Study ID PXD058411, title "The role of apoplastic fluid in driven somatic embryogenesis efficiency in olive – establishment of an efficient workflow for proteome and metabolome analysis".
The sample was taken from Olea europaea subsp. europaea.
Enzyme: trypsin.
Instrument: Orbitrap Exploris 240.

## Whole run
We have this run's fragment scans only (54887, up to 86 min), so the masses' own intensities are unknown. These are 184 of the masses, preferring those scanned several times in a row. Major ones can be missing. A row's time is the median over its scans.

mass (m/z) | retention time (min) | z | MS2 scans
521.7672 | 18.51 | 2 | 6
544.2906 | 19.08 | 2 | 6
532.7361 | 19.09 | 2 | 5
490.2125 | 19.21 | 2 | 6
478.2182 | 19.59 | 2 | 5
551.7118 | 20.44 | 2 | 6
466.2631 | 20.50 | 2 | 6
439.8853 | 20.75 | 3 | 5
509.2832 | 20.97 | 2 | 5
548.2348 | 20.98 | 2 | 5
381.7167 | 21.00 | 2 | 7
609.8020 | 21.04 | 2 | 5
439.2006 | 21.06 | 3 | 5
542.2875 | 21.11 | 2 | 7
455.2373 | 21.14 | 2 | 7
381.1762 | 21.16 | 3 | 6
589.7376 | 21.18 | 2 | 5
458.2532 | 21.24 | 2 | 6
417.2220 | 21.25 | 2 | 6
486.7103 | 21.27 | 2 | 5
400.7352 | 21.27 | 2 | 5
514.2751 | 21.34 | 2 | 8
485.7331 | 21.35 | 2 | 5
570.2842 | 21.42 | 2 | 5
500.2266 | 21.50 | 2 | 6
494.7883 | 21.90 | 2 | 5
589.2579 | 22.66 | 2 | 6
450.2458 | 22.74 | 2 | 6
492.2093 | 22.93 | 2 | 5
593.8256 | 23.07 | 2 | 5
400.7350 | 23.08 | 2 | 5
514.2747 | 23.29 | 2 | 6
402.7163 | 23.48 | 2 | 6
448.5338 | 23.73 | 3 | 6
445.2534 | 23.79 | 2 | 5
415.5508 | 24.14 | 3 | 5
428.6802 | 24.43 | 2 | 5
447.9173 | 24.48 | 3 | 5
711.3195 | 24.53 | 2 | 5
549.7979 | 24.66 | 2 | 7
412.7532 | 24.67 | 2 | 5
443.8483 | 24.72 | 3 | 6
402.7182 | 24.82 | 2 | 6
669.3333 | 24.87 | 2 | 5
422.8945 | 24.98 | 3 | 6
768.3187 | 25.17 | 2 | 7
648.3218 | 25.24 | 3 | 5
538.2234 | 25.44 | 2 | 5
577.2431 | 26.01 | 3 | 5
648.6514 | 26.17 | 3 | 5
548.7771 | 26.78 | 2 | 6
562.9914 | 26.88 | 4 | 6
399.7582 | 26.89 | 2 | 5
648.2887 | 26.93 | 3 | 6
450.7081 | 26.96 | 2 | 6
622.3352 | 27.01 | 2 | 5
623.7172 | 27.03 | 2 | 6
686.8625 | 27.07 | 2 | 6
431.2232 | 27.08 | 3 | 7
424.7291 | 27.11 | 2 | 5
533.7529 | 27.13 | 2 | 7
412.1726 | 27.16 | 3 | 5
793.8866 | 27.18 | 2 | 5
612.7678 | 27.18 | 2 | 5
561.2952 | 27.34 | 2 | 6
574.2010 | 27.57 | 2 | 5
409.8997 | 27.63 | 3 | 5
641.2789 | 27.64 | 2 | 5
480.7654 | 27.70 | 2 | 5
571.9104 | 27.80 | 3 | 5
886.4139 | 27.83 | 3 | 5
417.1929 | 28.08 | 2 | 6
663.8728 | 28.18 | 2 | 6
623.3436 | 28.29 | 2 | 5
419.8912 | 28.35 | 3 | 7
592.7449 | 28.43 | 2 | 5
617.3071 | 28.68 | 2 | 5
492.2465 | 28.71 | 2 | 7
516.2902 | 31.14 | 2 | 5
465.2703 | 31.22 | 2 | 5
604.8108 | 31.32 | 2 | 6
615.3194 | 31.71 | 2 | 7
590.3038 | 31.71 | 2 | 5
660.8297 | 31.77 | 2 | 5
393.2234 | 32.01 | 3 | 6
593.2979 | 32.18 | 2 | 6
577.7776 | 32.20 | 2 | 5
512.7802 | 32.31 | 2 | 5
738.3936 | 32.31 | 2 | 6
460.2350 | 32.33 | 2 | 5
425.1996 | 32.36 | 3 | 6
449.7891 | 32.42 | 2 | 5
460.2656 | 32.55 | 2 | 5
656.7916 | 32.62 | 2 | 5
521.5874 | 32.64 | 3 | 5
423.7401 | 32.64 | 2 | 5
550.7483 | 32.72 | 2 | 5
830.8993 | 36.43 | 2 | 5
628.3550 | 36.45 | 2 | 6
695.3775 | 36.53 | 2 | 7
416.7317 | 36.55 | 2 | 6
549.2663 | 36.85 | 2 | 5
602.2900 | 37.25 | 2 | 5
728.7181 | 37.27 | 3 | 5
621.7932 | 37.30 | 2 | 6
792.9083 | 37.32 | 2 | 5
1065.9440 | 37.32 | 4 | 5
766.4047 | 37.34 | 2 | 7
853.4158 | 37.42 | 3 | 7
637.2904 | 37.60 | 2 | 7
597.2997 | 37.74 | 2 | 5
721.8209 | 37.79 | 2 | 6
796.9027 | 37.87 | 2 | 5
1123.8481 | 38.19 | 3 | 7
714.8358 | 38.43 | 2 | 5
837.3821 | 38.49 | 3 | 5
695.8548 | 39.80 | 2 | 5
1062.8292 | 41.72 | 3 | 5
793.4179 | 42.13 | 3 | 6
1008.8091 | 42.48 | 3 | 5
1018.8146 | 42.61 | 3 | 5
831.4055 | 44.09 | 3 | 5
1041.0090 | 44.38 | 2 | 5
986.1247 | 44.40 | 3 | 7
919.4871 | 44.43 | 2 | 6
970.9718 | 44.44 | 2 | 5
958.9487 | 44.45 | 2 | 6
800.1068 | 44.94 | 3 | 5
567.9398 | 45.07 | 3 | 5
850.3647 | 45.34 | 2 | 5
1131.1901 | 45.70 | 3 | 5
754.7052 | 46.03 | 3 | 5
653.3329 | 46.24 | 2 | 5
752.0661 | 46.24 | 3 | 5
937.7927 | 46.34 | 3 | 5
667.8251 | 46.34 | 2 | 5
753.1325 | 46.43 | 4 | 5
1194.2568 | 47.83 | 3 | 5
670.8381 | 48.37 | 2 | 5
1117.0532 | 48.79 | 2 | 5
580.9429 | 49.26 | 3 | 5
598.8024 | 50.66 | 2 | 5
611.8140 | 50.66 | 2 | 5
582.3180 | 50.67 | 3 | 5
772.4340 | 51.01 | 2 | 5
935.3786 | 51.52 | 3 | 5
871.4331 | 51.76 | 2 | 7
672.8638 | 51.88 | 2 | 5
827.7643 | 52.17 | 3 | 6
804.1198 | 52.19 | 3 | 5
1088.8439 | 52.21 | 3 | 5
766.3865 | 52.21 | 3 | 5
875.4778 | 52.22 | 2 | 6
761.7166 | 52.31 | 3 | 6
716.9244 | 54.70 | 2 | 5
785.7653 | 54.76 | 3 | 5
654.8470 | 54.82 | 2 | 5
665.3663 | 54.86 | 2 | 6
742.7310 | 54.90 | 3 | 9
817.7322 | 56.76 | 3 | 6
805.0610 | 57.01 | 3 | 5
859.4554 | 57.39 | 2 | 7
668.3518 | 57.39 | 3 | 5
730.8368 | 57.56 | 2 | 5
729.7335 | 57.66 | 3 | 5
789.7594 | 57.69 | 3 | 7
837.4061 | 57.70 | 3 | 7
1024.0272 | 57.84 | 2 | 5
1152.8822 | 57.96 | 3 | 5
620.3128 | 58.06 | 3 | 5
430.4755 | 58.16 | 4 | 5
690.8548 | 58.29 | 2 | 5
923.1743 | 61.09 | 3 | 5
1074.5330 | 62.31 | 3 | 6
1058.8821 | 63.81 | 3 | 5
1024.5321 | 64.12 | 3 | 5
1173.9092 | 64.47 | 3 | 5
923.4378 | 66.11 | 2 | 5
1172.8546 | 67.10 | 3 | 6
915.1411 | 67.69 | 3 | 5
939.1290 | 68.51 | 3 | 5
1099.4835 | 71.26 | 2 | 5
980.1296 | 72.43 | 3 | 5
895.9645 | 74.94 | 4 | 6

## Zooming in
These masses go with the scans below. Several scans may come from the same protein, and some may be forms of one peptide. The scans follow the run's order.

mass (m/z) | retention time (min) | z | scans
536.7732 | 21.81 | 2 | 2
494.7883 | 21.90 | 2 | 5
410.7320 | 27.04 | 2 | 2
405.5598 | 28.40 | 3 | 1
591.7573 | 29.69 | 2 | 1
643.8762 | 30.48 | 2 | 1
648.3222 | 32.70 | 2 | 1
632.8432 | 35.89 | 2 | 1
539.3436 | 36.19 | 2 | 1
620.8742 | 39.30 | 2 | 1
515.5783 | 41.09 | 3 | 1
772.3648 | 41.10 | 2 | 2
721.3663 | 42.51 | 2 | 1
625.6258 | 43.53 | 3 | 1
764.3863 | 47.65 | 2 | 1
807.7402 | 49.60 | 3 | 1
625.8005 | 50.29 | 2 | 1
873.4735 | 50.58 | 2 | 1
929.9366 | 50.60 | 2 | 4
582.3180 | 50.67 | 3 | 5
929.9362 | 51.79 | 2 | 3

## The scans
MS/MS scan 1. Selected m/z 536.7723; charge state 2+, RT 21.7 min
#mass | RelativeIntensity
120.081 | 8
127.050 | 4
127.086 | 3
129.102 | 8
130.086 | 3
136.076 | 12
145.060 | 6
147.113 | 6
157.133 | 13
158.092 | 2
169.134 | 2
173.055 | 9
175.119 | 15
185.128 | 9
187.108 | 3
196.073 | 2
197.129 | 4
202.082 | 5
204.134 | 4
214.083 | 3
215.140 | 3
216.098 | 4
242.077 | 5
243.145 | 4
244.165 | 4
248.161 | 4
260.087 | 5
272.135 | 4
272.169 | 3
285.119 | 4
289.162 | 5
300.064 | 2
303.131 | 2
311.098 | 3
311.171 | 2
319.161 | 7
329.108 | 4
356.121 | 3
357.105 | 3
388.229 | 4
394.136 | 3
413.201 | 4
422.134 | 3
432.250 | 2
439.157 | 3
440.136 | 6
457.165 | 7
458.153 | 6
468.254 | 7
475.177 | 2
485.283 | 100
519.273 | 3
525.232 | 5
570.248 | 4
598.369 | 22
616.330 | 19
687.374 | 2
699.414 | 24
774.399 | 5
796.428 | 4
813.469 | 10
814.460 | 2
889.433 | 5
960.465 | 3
Call: N(deam)GSNTLPVNR
Posterior probability: 99%
Source protein: Aspartyl protease family 1-like (OLEA9_A018714, A0A8S0UXH0)
Fragment matches:
mz,ion
175.12,y1
289.16,y2
388.23,y3
485.28,y4
598.37,y5
699.41,y6
173.06,b2
260.09,b3
475.18,b5
158.09,y1-17
272.14,y2-17
468.25,y4-17
796.43,y7-17
242.08,b3-18
356.12,b4-18
357.11,b4-17
457.17,b5-18
458.15,b5-17
570.25,b6-18
145.06,a2
169.13,internal PV-28
197.13,internal PV
202.08,internal SN
215.14,internal TL
216.10,internal NT
285.12,internal SNT-18
303.13,internal SNT
311.17,internal PVN

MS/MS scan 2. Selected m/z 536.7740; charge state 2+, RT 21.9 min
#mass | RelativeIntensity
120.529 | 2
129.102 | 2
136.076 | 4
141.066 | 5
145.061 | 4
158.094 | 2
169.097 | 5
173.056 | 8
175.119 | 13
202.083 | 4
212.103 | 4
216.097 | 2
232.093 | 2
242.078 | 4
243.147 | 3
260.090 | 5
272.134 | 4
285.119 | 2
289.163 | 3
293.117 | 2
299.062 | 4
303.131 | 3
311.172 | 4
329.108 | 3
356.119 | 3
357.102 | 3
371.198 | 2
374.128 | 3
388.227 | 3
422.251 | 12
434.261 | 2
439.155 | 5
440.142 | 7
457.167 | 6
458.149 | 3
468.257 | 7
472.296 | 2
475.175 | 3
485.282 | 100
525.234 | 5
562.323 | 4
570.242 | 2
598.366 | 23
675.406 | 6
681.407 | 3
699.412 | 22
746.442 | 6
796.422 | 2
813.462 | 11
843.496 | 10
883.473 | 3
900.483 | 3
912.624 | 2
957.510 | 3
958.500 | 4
The same precursor as scan 1 and at about the same time. Recurring here: scan 1's b3, b5, y1, y2, y3, y4, y5 and y6.
Call: N(deam)GSNTLPVNR
Posterior probability: 99%
Source protein: Aspartyl protease family 1-like (OLEA9_A018714, A0A8S0UXH0)
Fragment matches:
mz,ion
175.12,y1
289.16,y2
388.23,y3
485.28,y4
598.37,y5
699.41,y6
813.46,y7
900.48,y8
957.51,y9
173.06,b2
260.09,b3
374.13,b4
475.18,b5
158.09,y1-17
272.13,y2-17
371.20,y3-17
468.26,y4-17
681.41,y6-18
796.42,y7-17
883.47,y8-17
242.08,b3-18
356.12,b4-18
357.10,b4-17
457.17,b5-18
458.15,b5-17
570.24,b6-18
145.06,a2
232.09,a3
202.08,internal SN
216.10,internal NT
285.12,internal SNT-18
303.13,internal SNT
311.17,internal PVN

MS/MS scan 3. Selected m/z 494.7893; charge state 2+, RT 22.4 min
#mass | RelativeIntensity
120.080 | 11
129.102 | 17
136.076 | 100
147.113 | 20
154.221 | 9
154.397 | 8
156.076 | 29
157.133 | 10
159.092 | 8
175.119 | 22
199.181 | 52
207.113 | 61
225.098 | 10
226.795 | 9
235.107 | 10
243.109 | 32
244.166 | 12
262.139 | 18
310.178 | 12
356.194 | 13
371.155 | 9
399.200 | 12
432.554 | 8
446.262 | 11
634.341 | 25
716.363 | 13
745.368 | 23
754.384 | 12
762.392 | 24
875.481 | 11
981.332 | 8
Call: LLQSTAIDK
Posterior probability: 98%
Source protein: glucan endo-1,3-beta-D-glucosidase (OLEA9_A012125, A0A8S0UZU9)
Fragment matches:
mz,ion
147.11,y1
262.14,y2
446.26,y4
634.34,y6
762.39,y7
875.48,y8
129.10,y1-18
745.37,y7-17
199.18,a2

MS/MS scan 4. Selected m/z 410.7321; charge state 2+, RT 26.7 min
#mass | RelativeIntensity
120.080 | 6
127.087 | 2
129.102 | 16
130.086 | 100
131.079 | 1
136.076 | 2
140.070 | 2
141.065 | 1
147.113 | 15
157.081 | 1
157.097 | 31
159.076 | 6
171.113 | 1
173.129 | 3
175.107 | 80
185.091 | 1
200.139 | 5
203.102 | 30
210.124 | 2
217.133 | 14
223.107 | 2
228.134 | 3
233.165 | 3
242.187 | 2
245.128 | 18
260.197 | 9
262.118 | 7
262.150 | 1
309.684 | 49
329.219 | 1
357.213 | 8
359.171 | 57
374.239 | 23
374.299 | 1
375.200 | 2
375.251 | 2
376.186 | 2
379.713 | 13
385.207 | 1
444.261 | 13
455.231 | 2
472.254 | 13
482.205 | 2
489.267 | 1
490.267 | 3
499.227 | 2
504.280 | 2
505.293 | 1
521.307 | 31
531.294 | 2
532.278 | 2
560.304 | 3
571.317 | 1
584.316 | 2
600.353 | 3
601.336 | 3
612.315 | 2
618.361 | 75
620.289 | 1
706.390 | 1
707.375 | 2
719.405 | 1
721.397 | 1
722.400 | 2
Call: TTPFNLK
Posterior probability: 99%
Source protein: Aspartyl protease family 1-like (OLEA9_A018714, A0A8S0UXH0)
Fragment matches:
mz,ion
147.11,y1
260.20,y2
374.24,y3
521.31,y4
618.36,y5
309.68,y5^2
719.41,y6
203.10,b2
129.10,y1-18
130.09,y1-17
242.19,y2-18
357.21,y3-17
504.28,y4-17
601.34,y5-17
185.09,b2-18
175.11,a2
200.14,internal NL-28
217.13,internal PF-28
228.13,internal NL
245.13,internal PF
262.12,internal FN
359.17,internal PFN
375.20,internal FNL
472.25,internal PFNL
120.08,imm. F

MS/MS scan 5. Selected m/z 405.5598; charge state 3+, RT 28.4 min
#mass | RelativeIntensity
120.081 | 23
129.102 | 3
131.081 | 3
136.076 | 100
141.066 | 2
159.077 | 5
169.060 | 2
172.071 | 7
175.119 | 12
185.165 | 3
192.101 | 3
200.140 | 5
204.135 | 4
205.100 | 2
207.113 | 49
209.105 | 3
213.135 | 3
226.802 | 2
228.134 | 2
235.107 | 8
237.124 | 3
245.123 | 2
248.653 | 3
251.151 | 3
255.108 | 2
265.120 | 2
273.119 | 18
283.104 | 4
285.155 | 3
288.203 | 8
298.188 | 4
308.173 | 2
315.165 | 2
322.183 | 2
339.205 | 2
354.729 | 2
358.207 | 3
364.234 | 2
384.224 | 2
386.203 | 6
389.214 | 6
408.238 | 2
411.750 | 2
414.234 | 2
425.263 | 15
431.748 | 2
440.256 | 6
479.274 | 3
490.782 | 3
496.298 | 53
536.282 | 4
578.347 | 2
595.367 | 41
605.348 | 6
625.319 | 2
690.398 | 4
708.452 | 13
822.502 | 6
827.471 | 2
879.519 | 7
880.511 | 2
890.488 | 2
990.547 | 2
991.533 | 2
Call: AYTGNLVAHLR
Posterior probability: 99%
Source protein: glucan endo-1,3-beta-D-glucosidase (OLEA9_A012125, A0A8S0UZU9)
Fragment matches:
mz,ion
175.12,y1
288.20,y2
425.26,y3
213.14,y3^2
496.30,y4
248.65,y4^2
595.37,y5
298.19,y5^2
708.45,y6
354.73,y6^2
822.50,y7
411.75,y7^2
879.52,y8
440.26,y8^2
490.78,y9^2
235.11,b2
408.24,y3-17
479.27,y4-17
578.35,y5-17
431.75,y8-17^2
207.11,a2
131.08,internal TG-28
141.07,internal TG-18
159.08,internal TG
172.07,internal GN
200.14,internal NL-28
209.11,internal AH
228.13,internal NL
237.12,internal YT-28
251.15,internal HL
255.11,internal TGN-18
265.12,internal YT
273.12,internal TGN
285.16,internal GNL
308.17,internal VAH
384.22,internal GNLV
386.20,internal TGNL
136.08,imm. Y

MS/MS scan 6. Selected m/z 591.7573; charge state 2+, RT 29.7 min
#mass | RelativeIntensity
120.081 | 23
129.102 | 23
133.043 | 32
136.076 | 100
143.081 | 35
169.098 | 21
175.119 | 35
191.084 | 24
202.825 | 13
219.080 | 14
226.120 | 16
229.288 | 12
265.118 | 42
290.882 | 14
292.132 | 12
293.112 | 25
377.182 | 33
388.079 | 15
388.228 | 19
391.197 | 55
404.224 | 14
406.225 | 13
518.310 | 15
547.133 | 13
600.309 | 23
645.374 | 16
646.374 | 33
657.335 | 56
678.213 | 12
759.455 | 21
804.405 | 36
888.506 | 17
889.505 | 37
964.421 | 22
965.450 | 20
Call: SMC(cam)FGPDGVGR
Posterior probability: 99%
Source protein: Aspartyl protease family 1-like (OLEA9_A018714, A0A8S0UXH0)
Fragment matches:
mz,ion
175.12,y1
388.23,y4
600.31,y6
657.34,y7
804.41,y8
964.42,y9
219.08,b2
191.08,a2
120.08,imm. F
133.04,imm. C(cam)

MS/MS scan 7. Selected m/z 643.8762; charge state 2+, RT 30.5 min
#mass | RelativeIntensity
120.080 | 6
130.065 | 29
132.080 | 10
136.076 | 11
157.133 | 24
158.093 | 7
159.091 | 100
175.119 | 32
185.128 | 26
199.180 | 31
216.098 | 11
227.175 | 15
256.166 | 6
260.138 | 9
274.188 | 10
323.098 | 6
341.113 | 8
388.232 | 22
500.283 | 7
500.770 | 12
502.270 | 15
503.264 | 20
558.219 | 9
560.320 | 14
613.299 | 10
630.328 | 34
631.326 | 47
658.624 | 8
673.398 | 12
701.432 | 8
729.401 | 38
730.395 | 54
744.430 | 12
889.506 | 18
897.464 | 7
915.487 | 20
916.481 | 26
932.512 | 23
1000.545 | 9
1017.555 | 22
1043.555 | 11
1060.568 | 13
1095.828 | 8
Against scan 3, this peptide measures about 298.17 Da heavier. Moved by the same mass: scan 3's y2 to 560.32 (y4 here), y4 to 744.43 (y6 here), y6 to 932.51 (y8 here), y7 to 1060.57 (y9 here).
Call: LLQSTAIDK(carb)VR
Posterior probability: 85%
Source protein: glucan endo-1,3-beta-D-glucosidase (OLEA9_A012125, A0A8S0UZU9)
Fragment matches:
mz,ion
175.12,y1
274.19,y2
560.32,y4
673.40,y5
744.43,y6
932.51,y8
1060.57,y9
227.18,b2
158.09,y1-17
915.49,y8-17
1043.56,y9-17
199.18,a2

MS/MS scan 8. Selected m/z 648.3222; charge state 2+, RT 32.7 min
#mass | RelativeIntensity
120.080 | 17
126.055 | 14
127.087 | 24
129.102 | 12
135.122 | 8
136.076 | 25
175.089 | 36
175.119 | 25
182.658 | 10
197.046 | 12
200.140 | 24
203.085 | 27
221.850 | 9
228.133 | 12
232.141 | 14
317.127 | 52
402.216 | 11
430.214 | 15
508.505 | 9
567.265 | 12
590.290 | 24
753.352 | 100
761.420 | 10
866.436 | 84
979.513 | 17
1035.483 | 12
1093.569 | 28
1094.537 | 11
Call: AMNLLYQTEGR
Posterior probability: 99%
Source protein: glucan endo-1,3-beta-D-glucosidase (OLEA9_A012125, A0A8S0UZU9)
Fragment matches:
mz,ion
175.12,y1
232.14,y2
590.29,y5
753.35,y6
866.44,y7
979.51,y8
1093.57,y9
203.09,b2
317.13,b3
430.21,b4
175.09,a2
402.22,a4
200.14,internal NL-28
228.13,internal NL
136.08,imm. Y

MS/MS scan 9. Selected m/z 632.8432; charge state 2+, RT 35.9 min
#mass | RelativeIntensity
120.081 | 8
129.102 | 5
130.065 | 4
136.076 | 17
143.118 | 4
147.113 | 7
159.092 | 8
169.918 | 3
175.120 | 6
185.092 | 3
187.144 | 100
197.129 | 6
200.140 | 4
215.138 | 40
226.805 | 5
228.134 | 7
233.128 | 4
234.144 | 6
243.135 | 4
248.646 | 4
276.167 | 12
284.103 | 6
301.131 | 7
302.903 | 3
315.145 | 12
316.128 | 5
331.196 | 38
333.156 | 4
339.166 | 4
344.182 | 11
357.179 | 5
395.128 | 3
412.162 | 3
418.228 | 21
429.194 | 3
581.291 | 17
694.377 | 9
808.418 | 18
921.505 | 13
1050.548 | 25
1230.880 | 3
Call: TLELNIYSPSK
Posterior probability: 99%
Source protein: a variant or close relative of Aspartyl protease family 1-like (OLEA9_A018714, A0A8S0UXH0)
Fragment matches:
mz,ion
147.11,y1
234.14,y2
331.20,y3
418.23,y4
581.29,y5
694.38,y6
808.42,y7
921.51,y8
1050.55,y9
215.14,b2
344.18,b3
129.10,y1-18
197.13,b2-18
187.14,a2
185.09,internal SP
200.14,internal LN-28
228.13,internal LN
243.14,internal LE
339.17,internal ELN-18
357.18,internal ELN
136.08,imm. Y

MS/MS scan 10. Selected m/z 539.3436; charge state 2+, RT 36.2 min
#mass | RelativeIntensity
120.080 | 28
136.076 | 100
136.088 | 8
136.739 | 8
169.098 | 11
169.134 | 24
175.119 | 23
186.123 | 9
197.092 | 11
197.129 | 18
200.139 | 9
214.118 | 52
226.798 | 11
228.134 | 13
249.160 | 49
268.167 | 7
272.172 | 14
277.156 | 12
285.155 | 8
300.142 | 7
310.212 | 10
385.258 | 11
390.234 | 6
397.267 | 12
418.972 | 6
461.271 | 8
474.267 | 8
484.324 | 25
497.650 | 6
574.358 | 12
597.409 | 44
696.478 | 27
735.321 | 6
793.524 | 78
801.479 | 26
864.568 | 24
Call: VNAPVIVIPR
Posterior probability: 99%
Source protein: Aspartyl protease family 1-like (OLEA9_A018714, A0A8S0UXH0)
Fragment matches:
mz,ion
175.12,y1
272.17,y2
385.26,y3
484.32,y4
597.41,y5
696.48,y6
793.52,y7
397.27,y7^2
864.57,y8
214.12,b2
285.16,b3
197.09,b2-17
186.12,a2
169.10,internal AP
169.13,internal PV-28
197.13,internal PV
268.17,internal APV
310.21,internal PVI

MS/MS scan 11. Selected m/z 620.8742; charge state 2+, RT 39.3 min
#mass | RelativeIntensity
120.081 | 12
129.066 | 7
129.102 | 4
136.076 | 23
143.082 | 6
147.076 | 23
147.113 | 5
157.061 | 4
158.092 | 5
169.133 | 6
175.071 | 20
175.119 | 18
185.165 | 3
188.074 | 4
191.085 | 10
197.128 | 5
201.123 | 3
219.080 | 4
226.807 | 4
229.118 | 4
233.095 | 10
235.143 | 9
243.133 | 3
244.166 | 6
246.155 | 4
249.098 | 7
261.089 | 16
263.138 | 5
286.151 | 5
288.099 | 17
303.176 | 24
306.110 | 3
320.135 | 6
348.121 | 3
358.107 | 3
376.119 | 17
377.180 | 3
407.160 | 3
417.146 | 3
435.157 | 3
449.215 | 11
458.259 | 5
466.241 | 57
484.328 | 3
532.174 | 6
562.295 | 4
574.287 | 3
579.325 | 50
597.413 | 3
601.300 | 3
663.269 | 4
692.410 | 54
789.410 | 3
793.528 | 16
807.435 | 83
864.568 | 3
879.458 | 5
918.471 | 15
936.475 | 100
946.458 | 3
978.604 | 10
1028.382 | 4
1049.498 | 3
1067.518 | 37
Relative to scan 10, the neutral mass is about 163.06 Da heavier. Shared peaks include scan 10's y1, y4, y5, y7 and y8. Moved by the same mass: that scan's b2 to 377.18 (b3 here).
Call: YVNAPVIVIPR
Posterior probability: 65%
Source protein: Aspartyl protease family 1-like (OLEA9_A018714, A0A8S0UXH0), if the peptide is right
Fragment matches:
mz,ion
175.12,y1
484.33,y4
597.41,y5
793.53,y7
864.57,y8
978.60,y9
263.14,b2
377.18,b3
158.09,y1-17
235.14,a2
136.08,imm. Y

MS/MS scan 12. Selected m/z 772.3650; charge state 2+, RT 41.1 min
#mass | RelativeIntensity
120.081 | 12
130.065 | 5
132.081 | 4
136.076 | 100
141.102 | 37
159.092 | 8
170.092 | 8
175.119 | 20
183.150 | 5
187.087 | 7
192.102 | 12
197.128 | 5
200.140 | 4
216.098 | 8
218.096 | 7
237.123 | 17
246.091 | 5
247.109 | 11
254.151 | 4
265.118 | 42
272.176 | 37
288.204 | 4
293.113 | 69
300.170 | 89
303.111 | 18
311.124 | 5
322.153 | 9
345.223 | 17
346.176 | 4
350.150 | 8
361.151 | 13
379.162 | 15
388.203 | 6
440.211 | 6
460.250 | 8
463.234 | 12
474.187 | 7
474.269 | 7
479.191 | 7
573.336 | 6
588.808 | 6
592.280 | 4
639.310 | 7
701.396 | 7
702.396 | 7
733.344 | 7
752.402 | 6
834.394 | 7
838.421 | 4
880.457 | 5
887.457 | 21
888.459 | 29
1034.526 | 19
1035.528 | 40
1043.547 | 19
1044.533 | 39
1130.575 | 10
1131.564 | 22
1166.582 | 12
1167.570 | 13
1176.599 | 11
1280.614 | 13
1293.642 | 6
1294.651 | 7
Call: YTNMFDAQLDAVR
Posterior probability: 99%
Source protein: glucan endo-1,3-beta-D-glucosidase (OLEA9_A012125, A0A8S0UZU9)
Fragment matches:
mz,ion
175.12,y1
345.22,y3
460.25,y4
573.34,y5
701.40,y6
887.46,y8
1034.53,y9
265.12,b2
379.16,b3
247.11,b2-18
361.15,b3-18
237.12,a2
120.08,imm. F
136.08,imm. Y

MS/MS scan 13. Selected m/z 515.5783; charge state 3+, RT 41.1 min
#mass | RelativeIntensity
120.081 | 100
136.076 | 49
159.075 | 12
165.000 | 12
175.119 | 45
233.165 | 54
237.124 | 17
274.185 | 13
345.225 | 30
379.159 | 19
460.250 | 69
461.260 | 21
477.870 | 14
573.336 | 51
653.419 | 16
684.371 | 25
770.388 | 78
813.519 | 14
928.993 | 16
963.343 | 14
Call: YTNMFDAQLDAVR isolated at M+1
Posterior probability: 98%
Source protein: glucan endo-1,3-beta-D-glucosidase (OLEA9_A012125, A0A8S0UZU9)
Fragment matches:
mz,ion
175.12,y1
274.19,y2
345.23,y3
460.25,y4
573.34,y5
379.16,b3
684.37,y6-17
237.12,a2
120.08,imm. F
136.08,imm. Y

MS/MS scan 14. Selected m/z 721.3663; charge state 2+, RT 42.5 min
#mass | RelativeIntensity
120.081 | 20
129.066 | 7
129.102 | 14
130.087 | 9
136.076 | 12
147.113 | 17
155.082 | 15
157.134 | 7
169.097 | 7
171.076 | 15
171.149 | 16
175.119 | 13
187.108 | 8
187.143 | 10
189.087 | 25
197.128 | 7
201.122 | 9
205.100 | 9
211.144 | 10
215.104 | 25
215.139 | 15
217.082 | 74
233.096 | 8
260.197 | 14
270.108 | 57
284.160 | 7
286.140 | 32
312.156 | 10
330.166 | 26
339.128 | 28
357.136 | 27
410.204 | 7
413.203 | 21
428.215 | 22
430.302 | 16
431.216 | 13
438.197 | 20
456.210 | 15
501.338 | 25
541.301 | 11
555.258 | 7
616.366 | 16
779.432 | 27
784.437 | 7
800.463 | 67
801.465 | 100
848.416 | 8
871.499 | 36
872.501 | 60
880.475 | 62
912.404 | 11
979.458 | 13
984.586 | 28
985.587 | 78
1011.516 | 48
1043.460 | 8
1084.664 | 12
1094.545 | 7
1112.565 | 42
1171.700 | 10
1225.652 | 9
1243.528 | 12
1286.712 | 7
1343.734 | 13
Call: TDLTMTYDAGLLK
Posterior probability: 99%
Source protein: glucan endo-1,3-beta-D-glucosidase (OLEA9_A012125, A0A8S0UZU9)
Fragment matches:
mz,ion
147.11,y1
260.20,y2
430.30,y4
501.34,y5
616.37,y6
779.43,y7
880.48,y8
1011.52,y9
1112.57,y10
1225.65,y11
217.08,b2
330.17,b3
431.22,b4
129.10,y1-18
130.09,y1-17
1094.55,y10-18
312.16,b3-18
413.20,b4-18
189.09,a2
136.08,imm. Y

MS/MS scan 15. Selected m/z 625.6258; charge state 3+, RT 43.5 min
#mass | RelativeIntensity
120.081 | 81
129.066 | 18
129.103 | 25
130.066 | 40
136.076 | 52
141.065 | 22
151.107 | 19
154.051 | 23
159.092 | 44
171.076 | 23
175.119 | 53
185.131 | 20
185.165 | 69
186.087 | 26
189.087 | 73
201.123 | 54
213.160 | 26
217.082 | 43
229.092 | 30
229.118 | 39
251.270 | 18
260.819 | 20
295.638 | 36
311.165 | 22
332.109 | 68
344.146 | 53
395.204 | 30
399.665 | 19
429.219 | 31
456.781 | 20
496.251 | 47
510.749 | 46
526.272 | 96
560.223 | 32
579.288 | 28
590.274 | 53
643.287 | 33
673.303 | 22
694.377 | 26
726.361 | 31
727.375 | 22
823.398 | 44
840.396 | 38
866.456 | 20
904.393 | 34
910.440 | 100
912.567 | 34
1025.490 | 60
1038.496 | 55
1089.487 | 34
Call: SEDIDIIGQNFM(ox)TGYR
Posterior probability: 99%
Source protein: Aspartyl protease family 1-like (OLEA9_A018714, A0A8S0UXH0)
Fragment matches:
mz,ion
175.12,y1
395.20,y3
496.25,y4
643.29,y5
904.39,y7
1089.49,y9
217.08,b2
332.11,b3
560.22,b5
673.30,b6
579.29,y5-64
726.36,y6-64
840.40,y7-64
189.09,a2
344.15,internal DID
120.08,imm. F
136.08,imm. Y

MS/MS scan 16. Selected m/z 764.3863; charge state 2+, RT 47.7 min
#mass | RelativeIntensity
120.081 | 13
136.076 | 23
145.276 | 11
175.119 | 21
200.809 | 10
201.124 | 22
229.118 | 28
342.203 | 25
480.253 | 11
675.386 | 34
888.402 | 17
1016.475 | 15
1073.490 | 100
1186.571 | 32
Call: IDIIGQNFMTGYR
Posterior probability: 99%
Source protein: Aspartyl protease family 1-like (OLEA9_A018714, A0A8S0UXH0)
Fragment matches:
mz,ion
175.12,y1
888.40,y7
1016.48,y8
1073.49,y9
1186.57,y10
229.12,b2
342.20,b3
201.12,a2
120.08,imm. F
136.08,imm. Y

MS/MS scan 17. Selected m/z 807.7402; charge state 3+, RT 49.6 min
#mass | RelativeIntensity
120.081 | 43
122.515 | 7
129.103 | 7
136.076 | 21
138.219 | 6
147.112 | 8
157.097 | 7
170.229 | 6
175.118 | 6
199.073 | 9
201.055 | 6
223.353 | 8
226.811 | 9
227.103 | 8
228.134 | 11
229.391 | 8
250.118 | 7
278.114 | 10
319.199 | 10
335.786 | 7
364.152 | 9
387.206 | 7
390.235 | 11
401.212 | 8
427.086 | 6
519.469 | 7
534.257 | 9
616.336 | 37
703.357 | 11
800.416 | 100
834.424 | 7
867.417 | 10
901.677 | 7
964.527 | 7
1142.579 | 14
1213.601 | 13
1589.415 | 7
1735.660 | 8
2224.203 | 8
Call: ESFIGINYGQVADNLPSPEATAK
Posterior probability: 90%
Source protein: glucan endo-1,3-beta-D-glucosidase (OLEA9_A012125, A0A8S0UZU9)
Fragment matches:
mz,ion
147.11,y1
319.20,y3
390.24,y4
616.34,y6
703.36,y7
800.42,y8
1142.58,y11
1213.60,y12
364.15,b3
534.26,b5
129.10,y1-18
199.07,b2-18
227.10,internal PE
228.13,internal IN
250.12,internal NY-28
278.11,internal NY
120.08,imm. F
136.08,imm. Y

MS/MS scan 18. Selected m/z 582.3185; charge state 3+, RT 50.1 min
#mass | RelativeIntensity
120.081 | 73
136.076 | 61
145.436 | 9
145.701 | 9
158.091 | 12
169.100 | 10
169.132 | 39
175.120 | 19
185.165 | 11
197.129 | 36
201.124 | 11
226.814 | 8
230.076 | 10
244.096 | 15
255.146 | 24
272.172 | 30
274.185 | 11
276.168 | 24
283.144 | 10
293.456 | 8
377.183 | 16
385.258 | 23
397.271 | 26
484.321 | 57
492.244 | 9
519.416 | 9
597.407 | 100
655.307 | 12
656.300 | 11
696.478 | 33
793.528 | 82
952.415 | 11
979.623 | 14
Compared with scan 10, the neutral mass is about 667.26 Da heavier. The peaks in common include scan 10's y1, y2, y3, y4, y5, y6, y7 and y7^2. Shifted by that mass: that scan's b3 to 952.42 (b9 here).
Call: GGDQFYVNAPVIVIPR
Posterior probability: 99%
Source protein: Aspartyl protease family 1-like (OLEA9_A018714, A0A8S0UXH0)
Fragment matches:
mz,ion
175.12,y1
272.17,y2
385.26,y3
484.32,y4
597.41,y5
696.48,y6
793.53,y7
397.27,y7^2
230.08,b3
952.42,b9
158.09,y1-17
255.15,y2-17
169.13,internal PV-28
197.13,internal PV
377.18,internal YVN
120.08,imm. F
136.08,imm. Y

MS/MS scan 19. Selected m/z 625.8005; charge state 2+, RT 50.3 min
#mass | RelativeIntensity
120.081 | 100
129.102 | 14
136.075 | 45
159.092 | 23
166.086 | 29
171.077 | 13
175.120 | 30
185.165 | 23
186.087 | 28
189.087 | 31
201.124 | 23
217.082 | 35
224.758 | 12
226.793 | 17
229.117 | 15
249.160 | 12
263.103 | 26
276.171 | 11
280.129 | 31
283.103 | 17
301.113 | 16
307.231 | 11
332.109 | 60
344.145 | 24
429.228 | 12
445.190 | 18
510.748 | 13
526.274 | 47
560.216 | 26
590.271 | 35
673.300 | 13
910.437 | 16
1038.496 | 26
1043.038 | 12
Relative to scan 15, this peptide measures about 624.27 Da lighter. Recurring here: that scan's b2, b3, b5 and b6. Shifted by that mass: scan 15's y7 to 280.13 (y2 here).
Call: SEDIDIIGQNF
Posterior probability: 99%
Source protein: Aspartyl protease family 1-like (OLEA9_A018714, A0A8S0UXH0)
Fragment matches:
mz,ion
166.09,y1
280.13,y2
217.08,b2
332.11,b3
445.19,b4
560.22,b5
673.30,b6
263.10,y2-17
189.09,a2
186.09,internal GQ
201.12,internal DI-28
229.12,internal DI
344.15,internal DID
120.08,imm. F

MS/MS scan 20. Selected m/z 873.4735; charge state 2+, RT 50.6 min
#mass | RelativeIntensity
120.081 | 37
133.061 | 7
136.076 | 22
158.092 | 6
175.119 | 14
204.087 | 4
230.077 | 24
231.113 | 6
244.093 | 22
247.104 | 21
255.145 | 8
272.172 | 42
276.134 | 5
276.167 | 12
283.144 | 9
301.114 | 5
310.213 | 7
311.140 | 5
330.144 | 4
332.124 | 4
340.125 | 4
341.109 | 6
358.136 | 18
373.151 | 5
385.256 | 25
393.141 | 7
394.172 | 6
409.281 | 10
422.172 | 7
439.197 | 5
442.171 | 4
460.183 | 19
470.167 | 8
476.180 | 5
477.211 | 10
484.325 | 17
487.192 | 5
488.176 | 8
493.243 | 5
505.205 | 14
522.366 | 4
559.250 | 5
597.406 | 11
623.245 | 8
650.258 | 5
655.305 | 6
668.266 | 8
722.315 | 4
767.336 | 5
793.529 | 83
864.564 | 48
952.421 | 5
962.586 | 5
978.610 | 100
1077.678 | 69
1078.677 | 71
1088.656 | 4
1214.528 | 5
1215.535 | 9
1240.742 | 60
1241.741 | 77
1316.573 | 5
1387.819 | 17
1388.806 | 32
Call: GGDQFYVNAPVIVIPR isolated at M+1
Posterior probability: 99%
Source protein: Aspartyl protease family 1-like (OLEA9_A018714, A0A8S0UXH0)
Fragment matches:
mz,ion
175.12,y1
272.17,y2
385.26,y3
484.33,y4
597.41,y5
793.53,y7
864.56,y8
978.61,y9
1077.68,y10
1240.74,y11
1387.82,y12
230.08,b3
358.14,b4
505.21,b5
668.27,b6
767.34,b7
952.42,b9
158.09,y1-17
255.15,y2-17
340.13,b4-18
341.11,b4-17
487.19,b5-18
488.18,b5-17
650.26,b6-18
330.14,a4
477.21,a5
244.09,internal DQ
276.13,internal QF
283.14,internal FY-28
301.11,internal GDQ
310.21,internal PVI
311.14,internal FY
409.28,internal PVIV
439.20,internal QFY
522.37,internal PVIVI
120.08,imm. F
136.08,imm. Y
1078.68,y10 M+1
1241.74,y11 M+1

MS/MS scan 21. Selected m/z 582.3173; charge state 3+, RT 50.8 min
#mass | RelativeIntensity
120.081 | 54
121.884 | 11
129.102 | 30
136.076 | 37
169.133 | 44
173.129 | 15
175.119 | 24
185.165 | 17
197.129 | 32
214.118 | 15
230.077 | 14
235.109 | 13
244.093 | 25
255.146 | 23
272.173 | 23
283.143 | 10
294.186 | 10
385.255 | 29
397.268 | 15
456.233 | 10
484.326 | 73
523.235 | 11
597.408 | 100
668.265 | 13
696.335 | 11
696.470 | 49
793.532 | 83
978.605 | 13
Same precursor as scan 18. Recurring here: that scan's y1, y2, y3, y4, y5, y6, y7 and y7^2.
Call: GGDQFYVNAPVIVIPR
Posterior probability: 99%
Source protein: Aspartyl protease family 1-like (OLEA9_A018714, A0A8S0UXH0)
Fragment matches:
mz,ion
175.12,y1
272.17,y2
385.26,y3
484.33,y4
597.41,y5
696.47,y6
793.53,y7
397.27,y7^2
978.61,y9
230.08,b3
668.27,b6
255.15,y2-17
169.13,internal PV-28
197.13,internal PV
214.12,internal VN
244.09,internal DQ
120.08,imm. F
136.08,imm. Y

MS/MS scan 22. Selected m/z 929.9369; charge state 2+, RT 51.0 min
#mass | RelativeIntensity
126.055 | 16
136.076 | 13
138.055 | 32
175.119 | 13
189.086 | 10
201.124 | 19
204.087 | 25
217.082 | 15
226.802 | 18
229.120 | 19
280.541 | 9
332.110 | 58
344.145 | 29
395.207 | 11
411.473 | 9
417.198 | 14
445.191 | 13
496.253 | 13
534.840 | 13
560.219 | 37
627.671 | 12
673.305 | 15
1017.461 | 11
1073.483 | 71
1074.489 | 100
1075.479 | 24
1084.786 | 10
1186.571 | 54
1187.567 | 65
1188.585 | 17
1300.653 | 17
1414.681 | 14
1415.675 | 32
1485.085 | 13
Compared with scan 15, the neutral mass is about 16.00 Da lighter. The peaks in common include that scan's b2, b3, b5, b6, y1, y3 and y4. Shifted by that mass: scan 15's y9 to 1073.48.
Call: SEDIDIIGQNFMTGYR
Posterior probability: 99%
Source protein: Aspartyl protease family 1-like (OLEA9_A018714, A0A8S0UXH0)
Fragment matches:
mz,ion
175.12,y1
395.21,y3
496.25,y4
1073.48,y9
1186.57,y10
1414.68,y12
217.08,b2
332.11,b3
445.19,b4
560.22,b5
673.31,b6
189.09,a2
417.20,a4
201.12,internal DI-28
229.12,internal DI
344.15,internal DID
136.08,imm. Y
1187.57,y10 M+1

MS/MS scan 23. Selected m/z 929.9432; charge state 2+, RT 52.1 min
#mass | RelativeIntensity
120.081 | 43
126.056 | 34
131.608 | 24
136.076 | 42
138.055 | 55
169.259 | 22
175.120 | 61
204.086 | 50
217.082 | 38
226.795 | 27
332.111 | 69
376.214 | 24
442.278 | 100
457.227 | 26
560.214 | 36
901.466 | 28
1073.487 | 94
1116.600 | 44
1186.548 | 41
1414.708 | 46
Same precursor as scan 22. Shared peaks include that scan's b2, b3, b5, y1 and y9.
Call: SEDIDIIGQNFMTGYR
Posterior probability: 90%
Source protein: Aspartyl protease family 1-like (OLEA9_A018714, A0A8S0UXH0)
Fragment matches:
mz,ion
175.12,y1
1073.49,y9
217.08,b2
332.11,b3
560.21,b5
457.23,internal DIDI
120.08,imm. F
136.08,imm. Y

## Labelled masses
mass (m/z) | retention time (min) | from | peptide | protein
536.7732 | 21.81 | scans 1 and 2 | N(deam)GSNTLPVNR | Aspartyl protease family 1-like (A0A8S0UXH0)
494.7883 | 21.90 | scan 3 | LLQSTAIDK | glucan endo-1,3-beta-D-glucosidase (A0A8S0UZU9)
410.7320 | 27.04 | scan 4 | TTPFNLK | Aspartyl protease family 1-like (A0A8S0UXH0)
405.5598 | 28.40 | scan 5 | AYTGNLVAHLR | glucan endo-1,3-beta-D-glucosidase (A0A8S0UZU9)
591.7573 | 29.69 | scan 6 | SMC(cam)FGPDGVGR | Aspartyl protease family 1-like (A0A8S0UXH0)
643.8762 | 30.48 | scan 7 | LLQSTAIDK(carb)VR | glucan endo-1,3-beta-D-glucosidase (A0A8S0UZU9)
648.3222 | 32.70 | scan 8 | AMNLLYQTEGR | glucan endo-1,3-beta-D-glucosidase (A0A8S0UZU9)
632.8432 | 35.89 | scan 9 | TLELNIYSPSK | a variant or close relative of Aspartyl protease family 1-like (A0A8S0UXH0)
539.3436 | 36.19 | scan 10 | VNAPVIVIPR | Aspartyl protease family 1-like (A0A8S0UXH0)
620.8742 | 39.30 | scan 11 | YVNAPVIVIPR (uncertain) | Aspartyl protease family 1-like (A0A8S0UXH0), if the peptide is right
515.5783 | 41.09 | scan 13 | YTNMFDAQLDAVR isolated at M+1 | glucan endo-1,3-beta-D-glucosidase (A0A8S0UZU9)
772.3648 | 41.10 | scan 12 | YTNMFDAQLDAVR | glucan endo-1,3-beta-D-glucosidase (A0A8S0UZU9)
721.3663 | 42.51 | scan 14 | TDLTMTYDAGLLK | glucan endo-1,3-beta-D-glucosidase (A0A8S0UZU9)
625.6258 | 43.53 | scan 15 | SEDIDIIGQNFM(ox)TGYR | Aspartyl protease family 1-like (A0A8S0UXH0)
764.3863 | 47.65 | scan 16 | IDIIGQNFMTGYR | Aspartyl protease family 1-like (A0A8S0UXH0)
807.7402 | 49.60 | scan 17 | ESFIGINYGQVADNLPSPEATAK | glucan endo-1,3-beta-D-glucosidase (A0A8S0UZU9)
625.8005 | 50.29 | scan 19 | SEDIDIIGQNF | Aspartyl protease family 1-like (A0A8S0UXH0)
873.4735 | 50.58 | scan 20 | GGDQFYVNAPVIVIPR isolated at M+1 | Aspartyl protease family 1-like (A0A8S0UXH0)
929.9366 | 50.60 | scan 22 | SEDIDIIGQNFMTGYR | Aspartyl protease family 1-like (A0A8S0UXH0)
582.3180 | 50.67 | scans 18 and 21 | GGDQFYVNAPVIVIPR | Aspartyl protease family 1-like (A0A8S0UXH0)
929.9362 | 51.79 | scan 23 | SEDIDIIGQNFMTGYR | Aspartyl protease family 1-like (A0A8S0UXH0)

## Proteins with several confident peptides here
- Scans 1, 2, 4, 6, 9, 10, 15, 16, 18, 19, 20, 21, 22 and 23: 9 peptides of Aspartyl protease family 1-like (OLEA9_A018714, A0A8S0UXH0) or of its close relatives. Scan 11 may belong here too.
- Scans 3, 5, 7, 8, 12, 13, 14 and 17: 7 peptides of glucan endo-1,3-beta-D-glucosidase (OLEA9_A012125, A0A8S0UZU9). These scans cover residues 82-115, 294-306, 344-354, 394-406 and 477-487 of its 517 residues.